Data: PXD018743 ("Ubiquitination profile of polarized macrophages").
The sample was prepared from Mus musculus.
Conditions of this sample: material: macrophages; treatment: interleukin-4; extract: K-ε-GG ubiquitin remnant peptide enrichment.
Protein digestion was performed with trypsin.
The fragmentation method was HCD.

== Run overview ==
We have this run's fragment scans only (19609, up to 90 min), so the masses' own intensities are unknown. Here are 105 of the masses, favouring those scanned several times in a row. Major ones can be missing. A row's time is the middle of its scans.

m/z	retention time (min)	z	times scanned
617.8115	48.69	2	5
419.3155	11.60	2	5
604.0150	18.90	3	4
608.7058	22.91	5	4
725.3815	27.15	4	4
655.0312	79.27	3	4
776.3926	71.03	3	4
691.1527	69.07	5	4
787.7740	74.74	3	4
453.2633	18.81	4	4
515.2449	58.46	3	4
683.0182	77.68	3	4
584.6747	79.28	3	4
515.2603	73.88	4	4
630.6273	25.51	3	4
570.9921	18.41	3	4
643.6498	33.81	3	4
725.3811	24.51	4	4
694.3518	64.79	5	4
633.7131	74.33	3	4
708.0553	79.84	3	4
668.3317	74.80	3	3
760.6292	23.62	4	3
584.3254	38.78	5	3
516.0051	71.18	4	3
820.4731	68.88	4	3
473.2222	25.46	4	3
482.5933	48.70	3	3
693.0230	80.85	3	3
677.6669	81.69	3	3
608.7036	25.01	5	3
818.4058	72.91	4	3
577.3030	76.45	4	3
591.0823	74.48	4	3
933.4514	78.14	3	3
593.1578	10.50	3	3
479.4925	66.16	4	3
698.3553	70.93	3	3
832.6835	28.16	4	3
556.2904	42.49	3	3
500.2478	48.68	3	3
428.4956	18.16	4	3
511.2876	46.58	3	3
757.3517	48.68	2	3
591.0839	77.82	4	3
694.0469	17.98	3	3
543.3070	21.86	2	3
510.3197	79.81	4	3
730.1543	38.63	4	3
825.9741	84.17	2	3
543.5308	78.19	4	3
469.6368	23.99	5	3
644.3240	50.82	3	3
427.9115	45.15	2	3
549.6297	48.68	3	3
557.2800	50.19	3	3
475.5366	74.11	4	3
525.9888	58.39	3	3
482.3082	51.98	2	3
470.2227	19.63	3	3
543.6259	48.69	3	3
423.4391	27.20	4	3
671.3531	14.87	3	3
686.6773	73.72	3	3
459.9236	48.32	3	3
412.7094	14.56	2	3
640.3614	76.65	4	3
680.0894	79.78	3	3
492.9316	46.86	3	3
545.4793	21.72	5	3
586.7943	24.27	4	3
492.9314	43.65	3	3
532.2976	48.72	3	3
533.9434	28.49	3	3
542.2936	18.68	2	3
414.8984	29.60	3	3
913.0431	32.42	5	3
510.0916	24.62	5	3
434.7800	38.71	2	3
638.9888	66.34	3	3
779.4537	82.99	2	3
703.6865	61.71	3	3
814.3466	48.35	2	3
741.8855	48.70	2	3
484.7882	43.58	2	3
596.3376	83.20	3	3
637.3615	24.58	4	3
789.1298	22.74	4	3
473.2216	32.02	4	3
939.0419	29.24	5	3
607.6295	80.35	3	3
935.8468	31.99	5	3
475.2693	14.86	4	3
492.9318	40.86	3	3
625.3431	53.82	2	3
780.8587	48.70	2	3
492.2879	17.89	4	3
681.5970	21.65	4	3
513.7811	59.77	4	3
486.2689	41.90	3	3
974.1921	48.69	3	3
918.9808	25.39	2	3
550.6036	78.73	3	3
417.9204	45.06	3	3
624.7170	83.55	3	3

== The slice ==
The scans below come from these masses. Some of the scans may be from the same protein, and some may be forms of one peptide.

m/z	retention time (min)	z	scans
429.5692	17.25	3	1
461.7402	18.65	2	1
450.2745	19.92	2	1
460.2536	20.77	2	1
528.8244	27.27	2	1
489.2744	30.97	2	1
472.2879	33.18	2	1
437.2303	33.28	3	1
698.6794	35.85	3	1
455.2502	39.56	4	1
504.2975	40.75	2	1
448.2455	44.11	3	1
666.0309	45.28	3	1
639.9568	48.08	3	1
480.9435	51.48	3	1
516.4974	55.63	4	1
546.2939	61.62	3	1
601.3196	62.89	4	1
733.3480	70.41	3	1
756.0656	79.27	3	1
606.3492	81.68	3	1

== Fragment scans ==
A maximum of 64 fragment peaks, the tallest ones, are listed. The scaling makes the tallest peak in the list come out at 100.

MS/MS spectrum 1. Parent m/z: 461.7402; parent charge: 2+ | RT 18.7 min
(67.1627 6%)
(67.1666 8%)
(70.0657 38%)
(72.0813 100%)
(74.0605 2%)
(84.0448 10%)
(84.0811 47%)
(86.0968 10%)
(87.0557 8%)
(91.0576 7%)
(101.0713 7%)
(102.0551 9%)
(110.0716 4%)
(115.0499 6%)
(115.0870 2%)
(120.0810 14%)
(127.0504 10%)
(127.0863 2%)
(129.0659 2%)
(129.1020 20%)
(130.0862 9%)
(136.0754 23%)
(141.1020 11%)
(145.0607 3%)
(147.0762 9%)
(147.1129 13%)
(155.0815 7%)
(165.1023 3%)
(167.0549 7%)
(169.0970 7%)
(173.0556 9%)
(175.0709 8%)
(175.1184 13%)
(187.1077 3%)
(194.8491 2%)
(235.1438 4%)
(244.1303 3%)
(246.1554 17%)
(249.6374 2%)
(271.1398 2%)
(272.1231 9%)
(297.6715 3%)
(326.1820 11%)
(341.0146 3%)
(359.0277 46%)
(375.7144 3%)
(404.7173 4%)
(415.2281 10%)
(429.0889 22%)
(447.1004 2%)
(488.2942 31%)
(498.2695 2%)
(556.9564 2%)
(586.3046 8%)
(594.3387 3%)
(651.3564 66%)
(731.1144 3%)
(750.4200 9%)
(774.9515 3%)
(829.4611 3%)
Fragment annotation:
Imm-V	72.08
Imm-Y	136.08
a2	145.06
b2	173.06
y1	175.12
a3	244.13
y2	246.16
b3	272.12
y4^2+	326.18
y5^2+	375.71
y3	488.29
y4	651.36
y5	750.42
Best candidate: GDVYK[GG]AR
Confidence: confident
From: Mitogen-activated protein kinase kinase kinase kinase 2 (Map4k2, Q61161) (or a close relative)

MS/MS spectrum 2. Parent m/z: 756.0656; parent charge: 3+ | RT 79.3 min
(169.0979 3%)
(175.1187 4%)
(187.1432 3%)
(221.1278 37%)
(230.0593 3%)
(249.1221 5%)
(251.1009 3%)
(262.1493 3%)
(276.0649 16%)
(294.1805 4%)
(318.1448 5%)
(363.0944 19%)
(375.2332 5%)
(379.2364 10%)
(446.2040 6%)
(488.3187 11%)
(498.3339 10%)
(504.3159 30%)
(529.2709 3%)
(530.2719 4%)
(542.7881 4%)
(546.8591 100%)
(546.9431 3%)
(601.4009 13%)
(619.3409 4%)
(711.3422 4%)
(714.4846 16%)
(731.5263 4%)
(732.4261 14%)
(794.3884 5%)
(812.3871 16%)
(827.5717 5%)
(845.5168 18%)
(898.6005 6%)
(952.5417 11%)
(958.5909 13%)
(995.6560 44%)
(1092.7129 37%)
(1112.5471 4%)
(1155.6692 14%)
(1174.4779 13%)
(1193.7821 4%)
Fragment annotation:
int PA	169.10
y1	175.12
y2	262.15
b2	276.06
b3	363.09
y3	375.23
y4	488.32
y9^2+	498.33
y10^2+	546.86
y5	601.40
y6	714.48
y7	827.57
y8	898.60
y18^2+	952.54
y9	995.66
y10	1092.71
b11	1174.48
Best candidate: C[Carbamidomethyl]DSPGEK[GG]GGATPPALLLLLSR
Confidence: confident
From: Vacuolar protein sorting-associated protein 51 homolog (Vps51, Q3UVL4)

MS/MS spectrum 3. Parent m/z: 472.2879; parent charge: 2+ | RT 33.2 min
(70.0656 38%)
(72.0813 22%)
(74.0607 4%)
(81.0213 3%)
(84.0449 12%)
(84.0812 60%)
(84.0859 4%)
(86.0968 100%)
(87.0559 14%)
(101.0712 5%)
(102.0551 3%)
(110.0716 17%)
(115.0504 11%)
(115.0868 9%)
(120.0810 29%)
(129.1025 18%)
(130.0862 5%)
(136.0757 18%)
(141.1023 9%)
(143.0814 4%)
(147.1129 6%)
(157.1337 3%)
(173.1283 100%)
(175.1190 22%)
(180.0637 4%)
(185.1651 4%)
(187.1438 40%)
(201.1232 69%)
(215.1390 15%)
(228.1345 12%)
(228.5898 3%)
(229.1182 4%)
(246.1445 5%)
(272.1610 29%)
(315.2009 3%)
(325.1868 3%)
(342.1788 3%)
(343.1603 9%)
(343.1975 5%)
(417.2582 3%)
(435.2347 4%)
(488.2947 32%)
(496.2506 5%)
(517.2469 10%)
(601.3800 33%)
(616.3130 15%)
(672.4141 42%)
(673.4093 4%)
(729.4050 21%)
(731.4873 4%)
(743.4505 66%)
Fragment annotation:
Imm-L/I	86.10
int AA-28	115.09
int AA	143.08
a2	173.13
y1	175.12
b2	201.12
b3	272.16
a4	315.20
b4-18	325.19
b4	343.20
y2	417.26
y3	488.29
y4	601.38
y5	672.41
y6	743.45
Best candidate: SLAALAK[GG]R
Confidence: confident
From: Large ribosomal subunit protein bL20m (Mrpl20, Q9CQL4)

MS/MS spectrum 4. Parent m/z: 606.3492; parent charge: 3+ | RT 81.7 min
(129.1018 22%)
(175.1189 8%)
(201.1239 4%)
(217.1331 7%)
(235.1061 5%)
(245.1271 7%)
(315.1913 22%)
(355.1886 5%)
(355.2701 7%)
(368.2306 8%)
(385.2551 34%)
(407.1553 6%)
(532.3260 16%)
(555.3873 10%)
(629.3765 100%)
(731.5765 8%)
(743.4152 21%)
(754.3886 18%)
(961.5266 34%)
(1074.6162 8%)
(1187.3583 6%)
Fragment annotation:
y1	175.12
int IS	201.12
int PF-28	217.13
int SF	235.11
int PF	245.13
y5^2+	315.19
b3	355.27
y3-17	368.23
y3	385.26
int SFGD	407.16
y4	532.33
b5	555.39
y5	629.38
y6	743.42
b9	961.53
b10	1074.62
Best candidate: KLISISFGDLNPFPLR
Confidence: confident
From: TBC1 domain family member 2B (Tbc1d2b, Q3U0J8)

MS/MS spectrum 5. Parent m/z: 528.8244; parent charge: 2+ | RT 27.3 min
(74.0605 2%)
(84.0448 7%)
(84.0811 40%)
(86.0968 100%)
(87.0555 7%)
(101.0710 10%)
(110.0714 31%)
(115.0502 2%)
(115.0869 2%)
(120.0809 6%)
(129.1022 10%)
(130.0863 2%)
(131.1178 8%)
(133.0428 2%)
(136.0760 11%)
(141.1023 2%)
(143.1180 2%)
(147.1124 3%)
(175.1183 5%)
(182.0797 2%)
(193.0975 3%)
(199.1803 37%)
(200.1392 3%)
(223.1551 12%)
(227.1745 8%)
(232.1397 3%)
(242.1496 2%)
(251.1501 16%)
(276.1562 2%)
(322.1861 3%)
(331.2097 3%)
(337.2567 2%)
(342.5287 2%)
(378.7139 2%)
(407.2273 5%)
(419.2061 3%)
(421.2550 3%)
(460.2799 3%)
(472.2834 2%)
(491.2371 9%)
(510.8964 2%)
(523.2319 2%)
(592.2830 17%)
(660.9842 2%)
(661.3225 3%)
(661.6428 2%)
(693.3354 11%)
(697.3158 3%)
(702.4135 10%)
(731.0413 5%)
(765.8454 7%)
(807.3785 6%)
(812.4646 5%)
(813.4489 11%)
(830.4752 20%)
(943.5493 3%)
Fragment annotation:
Imm-E-18	84.04
Imm-K-17	84.08
Imm-L/I	86.10
Imm-Q	101.07
y1-18	129.10
y1-17	130.09
y1	147.11
a2	199.18
b2	227.17
int LQ	242.15
y2	276.16
y6-17^2+	407.23
y4	460.28
y7^2+	472.28
y5	702.41
y6-18	812.46
y6-17	813.45
y6	830.48
y7	943.55
Best candidate: LLQK[GG]ALEK
Confidence: leaning
Could also be: IIQK[GG]ALEK [doubtful]
The sequence fits with Ile and with Leu.
From: TBC1 domain family member 2B (Tbc1d2b, Q3U0J8) (or a close relative)

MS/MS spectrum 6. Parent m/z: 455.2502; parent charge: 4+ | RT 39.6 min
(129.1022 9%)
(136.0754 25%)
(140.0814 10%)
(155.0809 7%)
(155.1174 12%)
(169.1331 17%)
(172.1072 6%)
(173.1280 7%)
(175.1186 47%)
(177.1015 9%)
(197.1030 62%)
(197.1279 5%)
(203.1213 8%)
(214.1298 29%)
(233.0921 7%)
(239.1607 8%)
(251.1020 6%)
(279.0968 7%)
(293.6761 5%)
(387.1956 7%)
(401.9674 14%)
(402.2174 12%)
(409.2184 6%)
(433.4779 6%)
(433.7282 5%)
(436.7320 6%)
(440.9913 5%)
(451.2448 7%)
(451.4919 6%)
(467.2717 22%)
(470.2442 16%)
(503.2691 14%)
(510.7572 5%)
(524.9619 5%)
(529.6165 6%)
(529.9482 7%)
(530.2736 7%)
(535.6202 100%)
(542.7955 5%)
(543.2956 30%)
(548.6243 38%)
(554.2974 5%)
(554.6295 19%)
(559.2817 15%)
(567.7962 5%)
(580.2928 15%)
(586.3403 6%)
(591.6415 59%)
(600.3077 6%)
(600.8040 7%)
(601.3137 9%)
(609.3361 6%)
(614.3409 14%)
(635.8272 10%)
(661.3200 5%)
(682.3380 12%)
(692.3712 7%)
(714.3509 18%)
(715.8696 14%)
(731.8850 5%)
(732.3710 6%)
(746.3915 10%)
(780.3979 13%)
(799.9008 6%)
Fragment annotation: nothing assigned
Best candidate: no reliable match

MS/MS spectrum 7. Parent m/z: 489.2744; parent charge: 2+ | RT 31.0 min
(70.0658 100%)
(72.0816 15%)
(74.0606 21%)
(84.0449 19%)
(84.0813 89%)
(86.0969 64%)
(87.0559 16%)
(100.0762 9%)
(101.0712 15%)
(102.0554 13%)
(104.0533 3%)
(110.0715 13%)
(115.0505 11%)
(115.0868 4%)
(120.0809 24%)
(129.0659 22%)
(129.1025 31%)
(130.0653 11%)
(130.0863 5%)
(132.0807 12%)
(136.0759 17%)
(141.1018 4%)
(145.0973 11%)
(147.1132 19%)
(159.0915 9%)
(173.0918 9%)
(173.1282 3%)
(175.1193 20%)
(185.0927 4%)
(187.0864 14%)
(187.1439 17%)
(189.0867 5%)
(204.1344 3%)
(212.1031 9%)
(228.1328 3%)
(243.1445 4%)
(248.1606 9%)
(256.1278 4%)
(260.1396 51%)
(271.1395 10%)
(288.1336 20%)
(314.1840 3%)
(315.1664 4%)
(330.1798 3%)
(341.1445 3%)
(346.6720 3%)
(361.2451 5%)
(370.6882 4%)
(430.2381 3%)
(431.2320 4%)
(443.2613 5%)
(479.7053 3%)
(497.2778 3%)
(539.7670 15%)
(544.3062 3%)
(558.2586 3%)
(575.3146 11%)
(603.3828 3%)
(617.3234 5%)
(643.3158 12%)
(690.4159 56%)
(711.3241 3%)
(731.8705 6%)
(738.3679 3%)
Fragment annotation:
a1	74.06
Imm-K-17	84.08
Imm-L/I	86.10
y1-18	129.10
y1-17	130.09
y1	147.11
Imm-W	159.09
y2	248.16
a2	260.14
b2	288.13
y3	361.25
y6-17^2+	430.24
int SK[GG]L	443.26
int SK[GG]LT	544.31
y4	603.38
y5	690.42
Best candidate: TWSK[GG]LTK
Confidence: confident
From: Receptor-interacting serine/threonine-protein kinase 1 (Ripk1, Q60855)

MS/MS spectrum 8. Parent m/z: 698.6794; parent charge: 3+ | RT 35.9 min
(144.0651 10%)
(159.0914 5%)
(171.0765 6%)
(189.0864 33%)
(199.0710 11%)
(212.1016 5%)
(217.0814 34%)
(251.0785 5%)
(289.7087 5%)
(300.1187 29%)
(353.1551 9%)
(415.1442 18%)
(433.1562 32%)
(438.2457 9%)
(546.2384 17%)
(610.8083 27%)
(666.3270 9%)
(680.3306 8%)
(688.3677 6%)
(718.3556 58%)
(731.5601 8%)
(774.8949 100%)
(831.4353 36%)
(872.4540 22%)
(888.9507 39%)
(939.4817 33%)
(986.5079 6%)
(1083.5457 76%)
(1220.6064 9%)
Fragment annotation:
a2	189.09
b2-18	199.07
int PN	212.10
b2	217.08
b3-18	300.12
int SQH	353.16
b4-18	415.14
b4	433.16
b5	546.24
y10^2+	610.81
y11-17^2+	666.33
y5	688.37
y12^2+	718.36
y13^2+	774.89
y14^2+	831.44
y7	872.45
y15^2+	888.95
y16^2+	939.48
y8	986.51
y9	1083.55
y10	1220.61
Best candidate: DTTDIISQHPNPSAEK[GG]AR
Confidence: confident
From: TBC1 domain family member 2B (Tbc1d2b, Q3U0J8)

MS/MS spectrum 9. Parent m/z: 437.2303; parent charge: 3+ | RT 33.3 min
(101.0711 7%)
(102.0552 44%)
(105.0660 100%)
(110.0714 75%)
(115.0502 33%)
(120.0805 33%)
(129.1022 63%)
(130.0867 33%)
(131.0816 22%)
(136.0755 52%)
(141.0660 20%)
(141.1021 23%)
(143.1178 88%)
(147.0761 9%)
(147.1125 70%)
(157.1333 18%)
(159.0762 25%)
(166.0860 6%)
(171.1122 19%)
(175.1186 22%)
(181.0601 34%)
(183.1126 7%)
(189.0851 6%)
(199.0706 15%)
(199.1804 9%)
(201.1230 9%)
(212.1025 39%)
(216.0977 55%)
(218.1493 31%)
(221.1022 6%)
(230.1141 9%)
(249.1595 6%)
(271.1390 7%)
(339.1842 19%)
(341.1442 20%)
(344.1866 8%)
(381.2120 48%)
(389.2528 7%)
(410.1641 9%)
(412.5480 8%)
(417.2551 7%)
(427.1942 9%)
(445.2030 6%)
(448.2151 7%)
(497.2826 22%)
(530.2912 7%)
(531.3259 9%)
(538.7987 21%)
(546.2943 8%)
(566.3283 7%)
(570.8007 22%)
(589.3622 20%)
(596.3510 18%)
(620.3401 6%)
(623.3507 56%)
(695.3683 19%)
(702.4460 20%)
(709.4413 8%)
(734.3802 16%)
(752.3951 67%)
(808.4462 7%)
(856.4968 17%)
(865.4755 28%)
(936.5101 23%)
Fragment annotation:
Imm-Q	101.07
Imm-E	102.06
y1-18	129.10
y1-17	130.09
Imm-Y	136.08
y1	147.11
b2-17	199.07
y2-17	201.12
int GTA-18	212.10
b2	216.10
y2	218.15
int GTA	230.11
y3	381.21
b5-18	427.19
b5	445.20
y4	623.35
y5-18	734.38
y5	752.40
y6	865.48
y7	936.51
Best candidate: SQGTALEK[GG]YAK
Confidence: confident
From: Malate dehydrogenase, cytoplasmic (Mdh1, P14152)

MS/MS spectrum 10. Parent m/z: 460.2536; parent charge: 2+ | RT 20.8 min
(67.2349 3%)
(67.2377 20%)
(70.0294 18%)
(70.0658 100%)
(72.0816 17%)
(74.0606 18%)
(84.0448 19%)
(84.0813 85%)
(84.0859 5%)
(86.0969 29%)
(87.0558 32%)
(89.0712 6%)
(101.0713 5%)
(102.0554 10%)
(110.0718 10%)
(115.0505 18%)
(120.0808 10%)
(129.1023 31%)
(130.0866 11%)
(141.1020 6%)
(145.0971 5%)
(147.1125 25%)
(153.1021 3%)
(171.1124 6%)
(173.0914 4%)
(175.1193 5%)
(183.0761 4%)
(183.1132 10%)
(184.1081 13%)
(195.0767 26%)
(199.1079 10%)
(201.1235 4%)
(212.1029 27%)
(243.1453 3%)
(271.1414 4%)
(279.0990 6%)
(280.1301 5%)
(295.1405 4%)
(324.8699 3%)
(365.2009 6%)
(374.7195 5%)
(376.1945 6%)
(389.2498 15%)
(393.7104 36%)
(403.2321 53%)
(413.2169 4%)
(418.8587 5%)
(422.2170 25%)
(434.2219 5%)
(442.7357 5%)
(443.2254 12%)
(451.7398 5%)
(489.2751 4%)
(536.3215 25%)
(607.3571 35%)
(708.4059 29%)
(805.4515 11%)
Fragment annotation:
Imm-P	70.07
Imm-T	74.06
Imm-K-17	84.08
a1	87.06
Imm-F	120.08
y1-18	129.10
y1-17	130.09
int TA-28	145.10
y1	147.11
int PT-28	171.11
int TA	173.09
a2	184.11
b2-17	195.08
int PT	199.11
b2	212.10
b3-18	295.14
y2	389.25
y6^2+	403.23
prec-17^2+	451.74
y3	536.32
y4	607.36
y5	708.41
y6	805.45
Best candidate: NPTAFK[GG]K
Confidence: confident
From: Ubiquitin-conjugating enzyme E2 C (Ube2c, Q9D1C1)

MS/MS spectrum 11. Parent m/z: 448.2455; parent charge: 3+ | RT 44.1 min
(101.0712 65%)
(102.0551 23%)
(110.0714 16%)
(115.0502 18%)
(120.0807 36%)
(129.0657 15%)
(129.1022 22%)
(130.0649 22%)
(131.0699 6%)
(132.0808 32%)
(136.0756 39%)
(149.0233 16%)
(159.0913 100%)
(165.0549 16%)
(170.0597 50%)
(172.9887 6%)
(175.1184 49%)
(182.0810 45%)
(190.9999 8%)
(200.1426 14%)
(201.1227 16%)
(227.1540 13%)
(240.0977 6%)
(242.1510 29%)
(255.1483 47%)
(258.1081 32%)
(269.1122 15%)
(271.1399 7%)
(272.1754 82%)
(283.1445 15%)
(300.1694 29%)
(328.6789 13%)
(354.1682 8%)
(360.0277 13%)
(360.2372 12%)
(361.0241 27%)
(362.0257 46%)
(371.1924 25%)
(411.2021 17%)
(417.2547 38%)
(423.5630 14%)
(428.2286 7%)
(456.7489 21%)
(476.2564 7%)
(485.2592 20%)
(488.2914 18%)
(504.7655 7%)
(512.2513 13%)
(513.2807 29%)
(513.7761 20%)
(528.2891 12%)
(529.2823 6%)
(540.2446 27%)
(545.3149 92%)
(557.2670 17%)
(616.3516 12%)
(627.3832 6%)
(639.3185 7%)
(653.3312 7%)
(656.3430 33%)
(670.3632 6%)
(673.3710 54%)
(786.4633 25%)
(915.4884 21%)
Fragment annotation:
Imm-Q	101.07
Imm-E	102.06
Imm-W	159.09
y1	175.12
int QE-18	240.10
int LQ	242.15
int QE	258.11
a2	272.18
b2	300.17
y4-17^2+	328.68
int LQE	371.19
b3-17	411.20
y2	417.25
b3	428.23
y7-18^2+	513.28
y7-17^2+	513.78
y3-17	528.29
b4-17	540.24
y3	545.31
b4	557.27
b5-17	653.33
y4-17	656.34
b5	670.36
y4	673.37
y5	786.46
y6	915.49
Best candidate: WLQELQQK[GG]R
Confidence: confident
From: TBC1 domain family member 2B (Tbc1d2b, Q3U0J8)

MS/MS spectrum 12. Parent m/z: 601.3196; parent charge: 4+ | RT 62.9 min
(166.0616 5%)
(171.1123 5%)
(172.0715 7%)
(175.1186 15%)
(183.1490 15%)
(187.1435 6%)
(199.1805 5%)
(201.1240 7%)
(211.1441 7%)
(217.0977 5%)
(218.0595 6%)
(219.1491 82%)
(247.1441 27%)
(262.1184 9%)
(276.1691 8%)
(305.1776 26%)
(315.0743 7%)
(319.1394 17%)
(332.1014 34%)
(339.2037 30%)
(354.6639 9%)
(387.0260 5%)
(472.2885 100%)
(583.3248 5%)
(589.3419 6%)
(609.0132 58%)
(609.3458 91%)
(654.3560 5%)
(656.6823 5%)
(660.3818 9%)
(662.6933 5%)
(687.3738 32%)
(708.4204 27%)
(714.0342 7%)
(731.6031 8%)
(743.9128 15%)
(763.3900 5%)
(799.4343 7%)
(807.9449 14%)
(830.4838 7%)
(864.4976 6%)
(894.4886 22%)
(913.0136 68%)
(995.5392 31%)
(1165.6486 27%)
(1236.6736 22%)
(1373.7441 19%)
Fragment annotation:
int AV	171.11
int NG	172.07
y1	175.12
int PL-28	183.15
int VT	201.12
int PL	211.14
int GC[Carbamidomethyl]	218.06
a2	219.15
b2	247.14
int FN	262.12
y2	276.17
y5^2+	305.18
int FNG	319.14
int NGC[Carbamidomethyl]	332.10
int PLQ	339.20
y4	472.29
y10^2+	583.32
int PLQIH	589.34
y16^3+	609.01
y5	609.35
int PLQIHA	660.38
y12^2+	687.37
y6	708.42
y13^2+	743.91
y14-17^2+	799.43
y14^2+	807.94
y15^2+	864.50
y7	894.49
y16^2+	913.01
y8	995.54
y10	1165.65
y11	1236.67
y12	1373.74
Best candidate: VFNGC[Carbamidomethyl]PLQIHAAVTWVHPVTR
Confidence: confident
From: Mitogen-activated protein kinase kinase kinase kinase 2 (Map4k2, Q61161)

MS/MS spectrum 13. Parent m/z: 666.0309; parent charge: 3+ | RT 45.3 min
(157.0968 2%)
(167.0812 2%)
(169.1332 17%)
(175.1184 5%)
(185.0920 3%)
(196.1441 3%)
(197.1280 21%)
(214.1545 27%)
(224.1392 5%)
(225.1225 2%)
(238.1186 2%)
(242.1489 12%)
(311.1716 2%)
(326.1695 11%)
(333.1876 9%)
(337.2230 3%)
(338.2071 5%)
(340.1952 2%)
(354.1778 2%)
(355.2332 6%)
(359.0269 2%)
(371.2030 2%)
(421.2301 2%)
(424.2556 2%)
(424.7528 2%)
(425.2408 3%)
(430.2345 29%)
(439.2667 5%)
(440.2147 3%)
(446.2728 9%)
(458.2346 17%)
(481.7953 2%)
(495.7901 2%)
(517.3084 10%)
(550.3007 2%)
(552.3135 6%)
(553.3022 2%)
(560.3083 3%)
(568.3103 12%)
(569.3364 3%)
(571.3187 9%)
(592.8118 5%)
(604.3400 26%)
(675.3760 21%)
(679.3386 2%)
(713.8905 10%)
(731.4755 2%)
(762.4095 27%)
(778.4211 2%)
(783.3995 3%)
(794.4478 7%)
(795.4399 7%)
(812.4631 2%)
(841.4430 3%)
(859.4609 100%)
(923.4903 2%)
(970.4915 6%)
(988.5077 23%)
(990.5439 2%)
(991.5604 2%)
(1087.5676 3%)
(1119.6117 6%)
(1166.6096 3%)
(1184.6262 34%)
Fragment annotation:
int PS-28	157.10
int PS-18	167.08
int PV-28	169.13
y1	175.12
int PS	185.09
int PV	197.13
a2	214.15
b2-18	224.14
b2-17	225.12
b2	242.15
int PVE	326.17
y3	333.19
b3-18	337.22
b3-17	338.21
int K[GG]P	340.20
b3	355.23
int QK[GG]	371.20
y9-18^2+	421.23
b4-18	424.26
b4-17	425.24
y9^2+	430.23
int K[GG]PV	439.27
y4	446.27
int SQK[GG]	458.23
b8-18^2+	495.79
y5	517.31
b5-18	552.31
b5-17	553.30
b9-18^2+	560.31
int K[GG]PVE	568.31
int LSQK[GG]	571.32
y12^2+	592.81
y6	604.34
y7	675.38
y13^2+	713.89
y8	762.41
b6-18	794.45
b6-17	795.44
b6	812.46
y9	859.46
y10-18	970.49
y10	988.51
b8-17	991.56
y11	1087.57
b9-18	1119.61
y12-18	1166.61
y12	1184.63
Best candidate: QLLSQK[GG]PVEPSASAIASR
Confidence: confident
From: Transcriptional-regulating factor 1 (Trerf1, Q8BXJ2)

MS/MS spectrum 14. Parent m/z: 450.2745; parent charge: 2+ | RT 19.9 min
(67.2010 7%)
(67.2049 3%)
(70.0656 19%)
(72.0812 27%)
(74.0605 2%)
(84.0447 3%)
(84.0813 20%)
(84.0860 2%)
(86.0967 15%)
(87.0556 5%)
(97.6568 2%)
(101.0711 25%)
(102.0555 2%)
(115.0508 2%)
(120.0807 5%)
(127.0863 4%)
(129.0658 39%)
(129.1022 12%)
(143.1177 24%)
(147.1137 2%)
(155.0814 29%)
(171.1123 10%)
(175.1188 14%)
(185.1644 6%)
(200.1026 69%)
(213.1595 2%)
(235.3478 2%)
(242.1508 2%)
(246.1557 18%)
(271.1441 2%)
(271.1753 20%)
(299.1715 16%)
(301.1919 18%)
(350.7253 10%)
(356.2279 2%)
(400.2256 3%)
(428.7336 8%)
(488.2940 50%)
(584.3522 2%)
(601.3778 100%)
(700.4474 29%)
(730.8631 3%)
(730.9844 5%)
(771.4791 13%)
Fragment annotation:
Imm-V	72.08
Imm-L/I	86.10
a2	101.07
b2	129.07
int AV-28	143.12
int AV	171.11
y1	175.12
int VI-28	185.16
b3	200.10
int VI	213.16
int AAV	242.15
y2	246.16
a4	271.18
b4	299.17
y4^2+	301.19
y5^2+	350.73
int IK[GG]	356.23
y3	488.29
y4-17	584.35
y4	601.38
y5	700.45
y6	771.48
Best candidate: GAAVIK[GG]AR
Confidence: confident
From: Malate dehydrogenase, cytoplasmic (Mdh1, P14152)

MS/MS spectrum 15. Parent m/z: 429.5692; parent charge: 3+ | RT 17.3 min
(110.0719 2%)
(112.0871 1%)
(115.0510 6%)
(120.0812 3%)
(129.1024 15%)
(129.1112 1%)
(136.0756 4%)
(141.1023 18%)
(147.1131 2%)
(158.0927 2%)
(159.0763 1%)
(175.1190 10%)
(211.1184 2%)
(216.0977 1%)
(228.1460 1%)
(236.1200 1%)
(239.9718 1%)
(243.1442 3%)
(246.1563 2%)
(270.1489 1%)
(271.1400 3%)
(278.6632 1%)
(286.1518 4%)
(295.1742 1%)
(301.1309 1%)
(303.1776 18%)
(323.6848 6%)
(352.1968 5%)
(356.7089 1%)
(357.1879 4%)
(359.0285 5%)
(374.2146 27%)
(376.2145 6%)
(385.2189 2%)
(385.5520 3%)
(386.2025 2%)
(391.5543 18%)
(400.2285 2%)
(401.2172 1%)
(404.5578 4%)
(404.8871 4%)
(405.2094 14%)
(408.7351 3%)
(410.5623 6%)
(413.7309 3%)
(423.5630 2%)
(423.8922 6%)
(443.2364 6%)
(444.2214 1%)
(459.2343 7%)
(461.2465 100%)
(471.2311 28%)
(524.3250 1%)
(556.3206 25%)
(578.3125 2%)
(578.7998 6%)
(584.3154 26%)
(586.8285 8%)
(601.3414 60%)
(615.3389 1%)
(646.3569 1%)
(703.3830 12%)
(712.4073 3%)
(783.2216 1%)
Fragment annotation:
Imm-R-17	112.09
y1-17	158.09
int SA	159.08
y1	175.12
b2-17	211.12
int SAG	216.10
b2	228.15
b4^2+	236.12
y2	246.16
y3-17	286.15
y3	303.18
y6^2+	352.20
b3	357.19
y4	374.21
y7-17^2+	400.23
int K[GG]SA	401.22
y7^2+	408.74
b6^2+	413.73
prec-18^3+	423.56
prec-17^3+	423.89
y5-18	443.24
y5-17	444.22
y5	461.25
b4	471.23
a5	556.32
b5	584.32
y6	703.38
Best candidate: ARENIK[GG]SAGAR
Confidence: confident
From: Receptor-interacting serine/threonine-protein kinase 1 (Ripk1, Q60855)

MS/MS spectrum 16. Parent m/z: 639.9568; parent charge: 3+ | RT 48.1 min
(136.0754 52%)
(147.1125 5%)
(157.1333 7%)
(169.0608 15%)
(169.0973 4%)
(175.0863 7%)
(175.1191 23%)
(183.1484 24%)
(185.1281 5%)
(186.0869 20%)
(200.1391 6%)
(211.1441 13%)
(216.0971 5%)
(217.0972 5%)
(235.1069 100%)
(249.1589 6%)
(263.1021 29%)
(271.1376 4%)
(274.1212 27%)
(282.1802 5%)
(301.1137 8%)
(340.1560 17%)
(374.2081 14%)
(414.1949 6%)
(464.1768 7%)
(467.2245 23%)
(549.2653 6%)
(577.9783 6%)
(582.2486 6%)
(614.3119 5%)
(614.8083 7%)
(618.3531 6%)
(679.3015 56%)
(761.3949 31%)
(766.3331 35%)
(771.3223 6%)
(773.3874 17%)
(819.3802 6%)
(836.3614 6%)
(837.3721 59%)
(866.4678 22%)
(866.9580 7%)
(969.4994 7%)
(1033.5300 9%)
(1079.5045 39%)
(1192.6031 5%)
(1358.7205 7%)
Fragment annotation:
Imm-Y	136.08
y1	175.12
a2	235.11
b2	263.10
int GEN	301.11
y5^2+	340.16
int GENI	414.19
int YGEN	464.18
y3	467.22
y4	582.25
y5	679.30
y6	766.33
y13-18^2+	819.38
y7	837.37
y8	1079.50
y9	1192.60
Best candidate: DFYGENIK[GG]ASPDYER
Confidence: confident
From: Aldehyde dehydrogenase family 3 member A2 (Aldh3a2, P47740)

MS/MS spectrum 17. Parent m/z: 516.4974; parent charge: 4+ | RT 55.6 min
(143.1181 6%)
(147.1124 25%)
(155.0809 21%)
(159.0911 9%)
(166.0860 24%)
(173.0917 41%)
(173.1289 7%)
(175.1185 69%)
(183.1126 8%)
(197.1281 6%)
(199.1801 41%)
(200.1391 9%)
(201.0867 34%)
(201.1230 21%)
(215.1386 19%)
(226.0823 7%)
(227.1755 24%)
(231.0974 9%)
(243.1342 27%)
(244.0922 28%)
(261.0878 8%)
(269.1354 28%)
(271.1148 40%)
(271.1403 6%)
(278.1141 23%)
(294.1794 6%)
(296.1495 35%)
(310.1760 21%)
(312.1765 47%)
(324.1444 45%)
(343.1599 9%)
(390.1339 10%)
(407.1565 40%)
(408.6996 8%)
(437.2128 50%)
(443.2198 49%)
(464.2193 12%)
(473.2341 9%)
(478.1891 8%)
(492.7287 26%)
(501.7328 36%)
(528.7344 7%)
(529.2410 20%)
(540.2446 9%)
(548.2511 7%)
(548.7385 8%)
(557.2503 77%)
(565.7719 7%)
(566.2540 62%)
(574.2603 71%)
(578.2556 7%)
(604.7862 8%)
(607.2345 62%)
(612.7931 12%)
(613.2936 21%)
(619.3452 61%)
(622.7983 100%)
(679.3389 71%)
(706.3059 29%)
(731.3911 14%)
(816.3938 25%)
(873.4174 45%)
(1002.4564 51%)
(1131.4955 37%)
Fragment annotation:
a2	173.09
y1	175.12
int LL-28	199.18
b2	201.09
int LE-28	215.14
int NE-18	226.08
int LL	227.18
int LE	243.13
int NE	244.09
int YN	278.11
y2	312.18
int NEV	343.16
int EYN	407.16
y5^2+	408.70
y6^2+	437.21
y3	443.22
b4	478.19
y7-18^2+	492.73
y7^2+	501.73
y8-18^2+	557.25
y8^2+	566.25
y4	574.26
b5	607.23
y9^2+	622.80
y10^2+	679.34
b6	706.31
y5	816.39
y6	873.42
y7	1002.46
y8	1131.50
Best candidate: AEYNEVLLEEGK[GG]MMHR
Confidence: confident
From: Receptor-interacting serine/threonine-protein kinase 1 (Ripk1, Q60855)

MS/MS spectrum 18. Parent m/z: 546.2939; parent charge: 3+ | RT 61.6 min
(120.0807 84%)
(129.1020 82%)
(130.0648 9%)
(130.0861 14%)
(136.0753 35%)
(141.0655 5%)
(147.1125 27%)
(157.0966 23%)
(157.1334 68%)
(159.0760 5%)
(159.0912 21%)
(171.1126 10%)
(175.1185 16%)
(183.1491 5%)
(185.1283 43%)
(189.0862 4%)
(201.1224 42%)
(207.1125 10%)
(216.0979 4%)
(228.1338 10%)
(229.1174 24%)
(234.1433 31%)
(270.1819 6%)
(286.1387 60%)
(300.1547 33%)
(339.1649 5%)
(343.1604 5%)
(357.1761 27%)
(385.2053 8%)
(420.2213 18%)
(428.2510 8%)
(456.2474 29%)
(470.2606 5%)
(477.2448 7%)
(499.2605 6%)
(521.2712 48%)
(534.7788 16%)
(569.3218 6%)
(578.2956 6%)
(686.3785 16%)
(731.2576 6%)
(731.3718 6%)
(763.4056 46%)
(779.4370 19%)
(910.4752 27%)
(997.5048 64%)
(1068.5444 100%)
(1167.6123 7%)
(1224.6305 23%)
Fragment annotation:
Imm-F	120.08
y1-18	129.10
y1-17	130.09
int AS-18	141.07
y1	147.11
int GV	157.10
a2	157.13
int AS	159.08
Imm-W	159.09
int LG	171.11
b2	185.13
int DL-28	201.12
int GVA	228.13
int DL	229.12
y2	234.14
int LGV	270.18
int DLG	286.14
b3	300.15
int ADLG	357.18
int DLGV	385.21
y3	420.22
b5	470.26
int SFK[GG]	477.24
y7^2+	499.26
y4	521.27
y8^2+	534.78
b6	569.32
int SFK[GG]T	578.30
y5	763.41
y6	910.48
y7	997.50
y8	1068.54
y9	1167.61
y10	1224.63
Best candidate: IADLGVASFK[GG]TWSK
Confidence: confident
From: Receptor-interacting serine/threonine-protein kinase 1 (Ripk1, Q60855)

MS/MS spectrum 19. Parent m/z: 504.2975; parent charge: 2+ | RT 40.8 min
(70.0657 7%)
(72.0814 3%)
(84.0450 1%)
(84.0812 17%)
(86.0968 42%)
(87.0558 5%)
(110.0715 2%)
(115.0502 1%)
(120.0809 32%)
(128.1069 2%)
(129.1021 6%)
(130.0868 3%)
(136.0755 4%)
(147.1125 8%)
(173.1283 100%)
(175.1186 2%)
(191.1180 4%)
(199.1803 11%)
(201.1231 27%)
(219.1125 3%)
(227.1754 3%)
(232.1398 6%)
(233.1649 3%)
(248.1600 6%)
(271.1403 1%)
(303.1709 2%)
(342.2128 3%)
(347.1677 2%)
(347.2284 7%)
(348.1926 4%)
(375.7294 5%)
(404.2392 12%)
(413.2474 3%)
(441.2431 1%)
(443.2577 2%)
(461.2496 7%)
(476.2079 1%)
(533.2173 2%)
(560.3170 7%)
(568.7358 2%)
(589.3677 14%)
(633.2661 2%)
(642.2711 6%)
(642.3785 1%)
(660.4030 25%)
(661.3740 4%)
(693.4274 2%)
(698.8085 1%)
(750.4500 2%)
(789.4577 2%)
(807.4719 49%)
Fragment annotation:
Imm-V	72.08
Imm-K-17	84.08
Imm-L/I	86.10
Imm-F	120.08
y1-18	129.10
y1-17	130.09
y1	147.11
a2	173.13
int FA-28	191.12
b2	201.12
int FA	219.11
y2	248.16
int K[GG]V	342.21
y3	347.23
b3	348.19
y6^2+	404.24
int AK[GG]V	413.25
int K[GG]VT	443.26
int FAK[GG]	461.25
int FAK[GG]V	560.32
y4	589.37
y5	660.40
y6-18	789.46
y6	807.47
Best candidate: SLFAK[GG]VTK
Confidence: confident
From: Serine/threonine-protein kinase PLK3 (Plk3, Q60806)

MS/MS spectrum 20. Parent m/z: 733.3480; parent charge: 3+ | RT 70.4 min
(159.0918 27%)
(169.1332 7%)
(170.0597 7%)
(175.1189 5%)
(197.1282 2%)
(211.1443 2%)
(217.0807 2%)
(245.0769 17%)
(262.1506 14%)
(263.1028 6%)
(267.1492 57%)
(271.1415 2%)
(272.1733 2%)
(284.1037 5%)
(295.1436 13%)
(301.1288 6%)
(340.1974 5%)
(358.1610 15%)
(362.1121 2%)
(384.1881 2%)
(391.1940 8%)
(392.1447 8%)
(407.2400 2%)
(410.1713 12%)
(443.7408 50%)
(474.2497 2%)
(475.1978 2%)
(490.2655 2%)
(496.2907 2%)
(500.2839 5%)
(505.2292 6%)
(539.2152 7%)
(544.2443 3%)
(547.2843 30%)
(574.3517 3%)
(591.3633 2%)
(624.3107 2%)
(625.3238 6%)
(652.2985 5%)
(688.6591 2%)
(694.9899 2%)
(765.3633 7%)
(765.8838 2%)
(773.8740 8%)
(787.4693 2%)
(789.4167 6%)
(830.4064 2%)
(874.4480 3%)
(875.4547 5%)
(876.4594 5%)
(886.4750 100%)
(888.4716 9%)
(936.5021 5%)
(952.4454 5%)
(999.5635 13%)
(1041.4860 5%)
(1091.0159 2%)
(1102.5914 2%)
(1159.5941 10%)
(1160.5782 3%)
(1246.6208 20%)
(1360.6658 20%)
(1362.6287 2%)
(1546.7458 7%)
Fragment annotation:
Imm-W	159.09
y1	175.12
int LP	211.14
int ES	217.08
int DE	245.08
y2	262.15
int FD	263.10
a2	267.15
b2	295.14
int WN	301.13
int PK[GG]	340.20
int DEL	358.16
int NSC[Carbamidomethyl]	362.11
y3	391.19
int FDE	392.14
b3	410.17
y7^2+	443.74
int NSC[Carbamidomethyl]L	475.20
y4	490.27
int PK[GG]GV	496.29
y8^2+	500.28
int FDEL	505.23
b4	539.22
int DELW	544.24
y5	547.28
b5	652.30
y12-17^2+	765.36
y12^2+	773.87
y6	789.42
y7	886.48
y15^2+	952.45
y8	999.56
y9	1159.59
y10	1246.62
y11	1360.67
y12	1546.75
Best candidate: FFDELWNSC[Carbamidomethyl]LPK[GG]GVESR
Confidence: confident
From: AP-5 complex subunit beta-1 (Ap5b1, Q3TAP4)

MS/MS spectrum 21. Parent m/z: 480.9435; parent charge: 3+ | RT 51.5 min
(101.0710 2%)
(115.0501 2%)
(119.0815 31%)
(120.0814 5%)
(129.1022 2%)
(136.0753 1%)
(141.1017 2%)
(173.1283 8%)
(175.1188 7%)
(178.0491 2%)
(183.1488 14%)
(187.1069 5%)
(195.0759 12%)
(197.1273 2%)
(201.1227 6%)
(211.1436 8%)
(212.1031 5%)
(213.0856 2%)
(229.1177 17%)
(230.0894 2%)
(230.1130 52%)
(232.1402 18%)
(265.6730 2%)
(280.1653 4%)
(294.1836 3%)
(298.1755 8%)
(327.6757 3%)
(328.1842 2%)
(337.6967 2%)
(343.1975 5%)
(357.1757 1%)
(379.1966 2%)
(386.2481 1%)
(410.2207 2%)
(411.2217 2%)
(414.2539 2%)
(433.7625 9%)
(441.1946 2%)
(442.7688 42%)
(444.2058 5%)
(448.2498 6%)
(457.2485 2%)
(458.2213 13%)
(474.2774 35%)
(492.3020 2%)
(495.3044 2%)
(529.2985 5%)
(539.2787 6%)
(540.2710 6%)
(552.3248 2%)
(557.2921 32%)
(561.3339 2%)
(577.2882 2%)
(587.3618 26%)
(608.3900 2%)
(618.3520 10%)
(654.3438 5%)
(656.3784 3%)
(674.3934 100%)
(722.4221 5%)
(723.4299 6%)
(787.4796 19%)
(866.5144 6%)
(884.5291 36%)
Fragment annotation:
Imm-Q	101.07
int LS-28	173.13
y1	175.12
int PL-28	183.15
int VP	197.13
int LS	201.12
int PL	211.14
b2-18	212.10
b2-17	213.09
int ID	229.12
b2	230.11
y2	232.14
int PLS-18	280.17
y4^2+	294.18
int PLS	298.18
int IDV	328.18
y5^2+	337.70
b3	343.20
int QID	357.18
y7-18^2+	433.76
b4-17	441.19
y7^2+	442.77
y3-17	457.25
b4	458.22
y3	474.28
y8^2+	492.30
a5	529.30
b5-18	539.28
b5-17	540.27
b5	557.29
y4	587.36
b6	654.34
y5-18	656.38
y5	674.39
y6	787.48
y7-18	866.51
y7	884.53
Best candidate: TQIDVPLSLK[GG]GR
Confidence: confident
From: Receptor-interacting serine/threonine-protein kinase 1 (Ripk1, Q60855)

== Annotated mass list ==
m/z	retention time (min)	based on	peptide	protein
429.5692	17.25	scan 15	ARENIK[GG]SAGAR	Ripk1
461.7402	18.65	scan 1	GDVYK[GG]AR	Map4k2 (or a close relative)
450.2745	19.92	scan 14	GAAVIK[GG]AR	Mdh1
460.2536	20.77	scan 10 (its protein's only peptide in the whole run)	NPTAFK[GG]K	Ube2c (rests on one peptide)
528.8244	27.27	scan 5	LLQK[GG]ALEK (I or L uncertain)	Tbc1d2b (or a close relative)
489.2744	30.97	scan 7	TWSK[GG]LTK	Ripk1
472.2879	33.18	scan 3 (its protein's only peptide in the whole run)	SLAALAK[GG]R	Mrpl20 (rests on one peptide)
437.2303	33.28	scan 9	SQGTALEK[GG]YAK	Mdh1
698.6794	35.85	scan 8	DTTDIISQHPNPSAEK[GG]AR	Tbc1d2b
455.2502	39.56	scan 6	no label	-
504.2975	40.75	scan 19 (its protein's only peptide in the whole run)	SLFAK[GG]VTK	Plk3 (rests on one peptide)
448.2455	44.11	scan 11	WLQELQQK[GG]R	Tbc1d2b
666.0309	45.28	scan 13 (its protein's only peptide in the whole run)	QLLSQK[GG]PVEPSASAIASR	Trerf1 (rests on one peptide)
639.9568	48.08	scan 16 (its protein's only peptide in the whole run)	DFYGENIK[GG]ASPDYER	Aldh3a2 (rests on one peptide)
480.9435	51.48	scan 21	TQIDVPLSLK[GG]GR	Ripk1
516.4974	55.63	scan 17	AEYNEVLLEEGK[GG]MMHR	Ripk1
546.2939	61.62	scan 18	IADLGVASFK[GG]TWSK	Ripk1
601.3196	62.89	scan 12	VFNGC[Carbamidomethyl]PLQIHAAVTWVHPVTR	Map4k2
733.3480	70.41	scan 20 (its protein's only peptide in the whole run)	FFDELWNSC[Carbamidomethyl]LPK[GG]GVESR	Ap5b1 (rests on one peptide)
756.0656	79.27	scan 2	C[Carbamidomethyl]DSPGEK[GG]GGATPPALLLLLSR	Vps51
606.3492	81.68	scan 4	KLISISFGDLNPFPLR	Tbc1d2b

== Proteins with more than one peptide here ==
- Scans 1 and 12: 2 peptides of Mitogen-activated protein kinase kinase kinase kinase 2 (Map4k2, Q61161). These scans cover residues 28-34 and 478-498 of its 821 residues. 1 of the peptides could also come from a close relative.
- Scans 4, 5, 8 and 11: 4 peptides of TBC1 domain family member 2B (Tbc1d2b, Q3U0J8). These scans cover residues 130-138, 169-186, 697-704 and 902-917 of its 965 residues. 1 of the peptides could also come from a close relative.
- Scans 7, 15, 17, 18 and 21: 5 peptides of Receptor-interacting serine/threonine-protein kinase 1 (Ripk1, Q60855). These scans cover residues 54-69, 106-117, 154-170 and 424-434 of its 656 residues.
- Scans 9 and 14: 2 peptides of Malate dehydrogenase, cytoplasmic (Mdh1, P14152). These scans cover residues 111-121 and 231-238 of its 334 residues.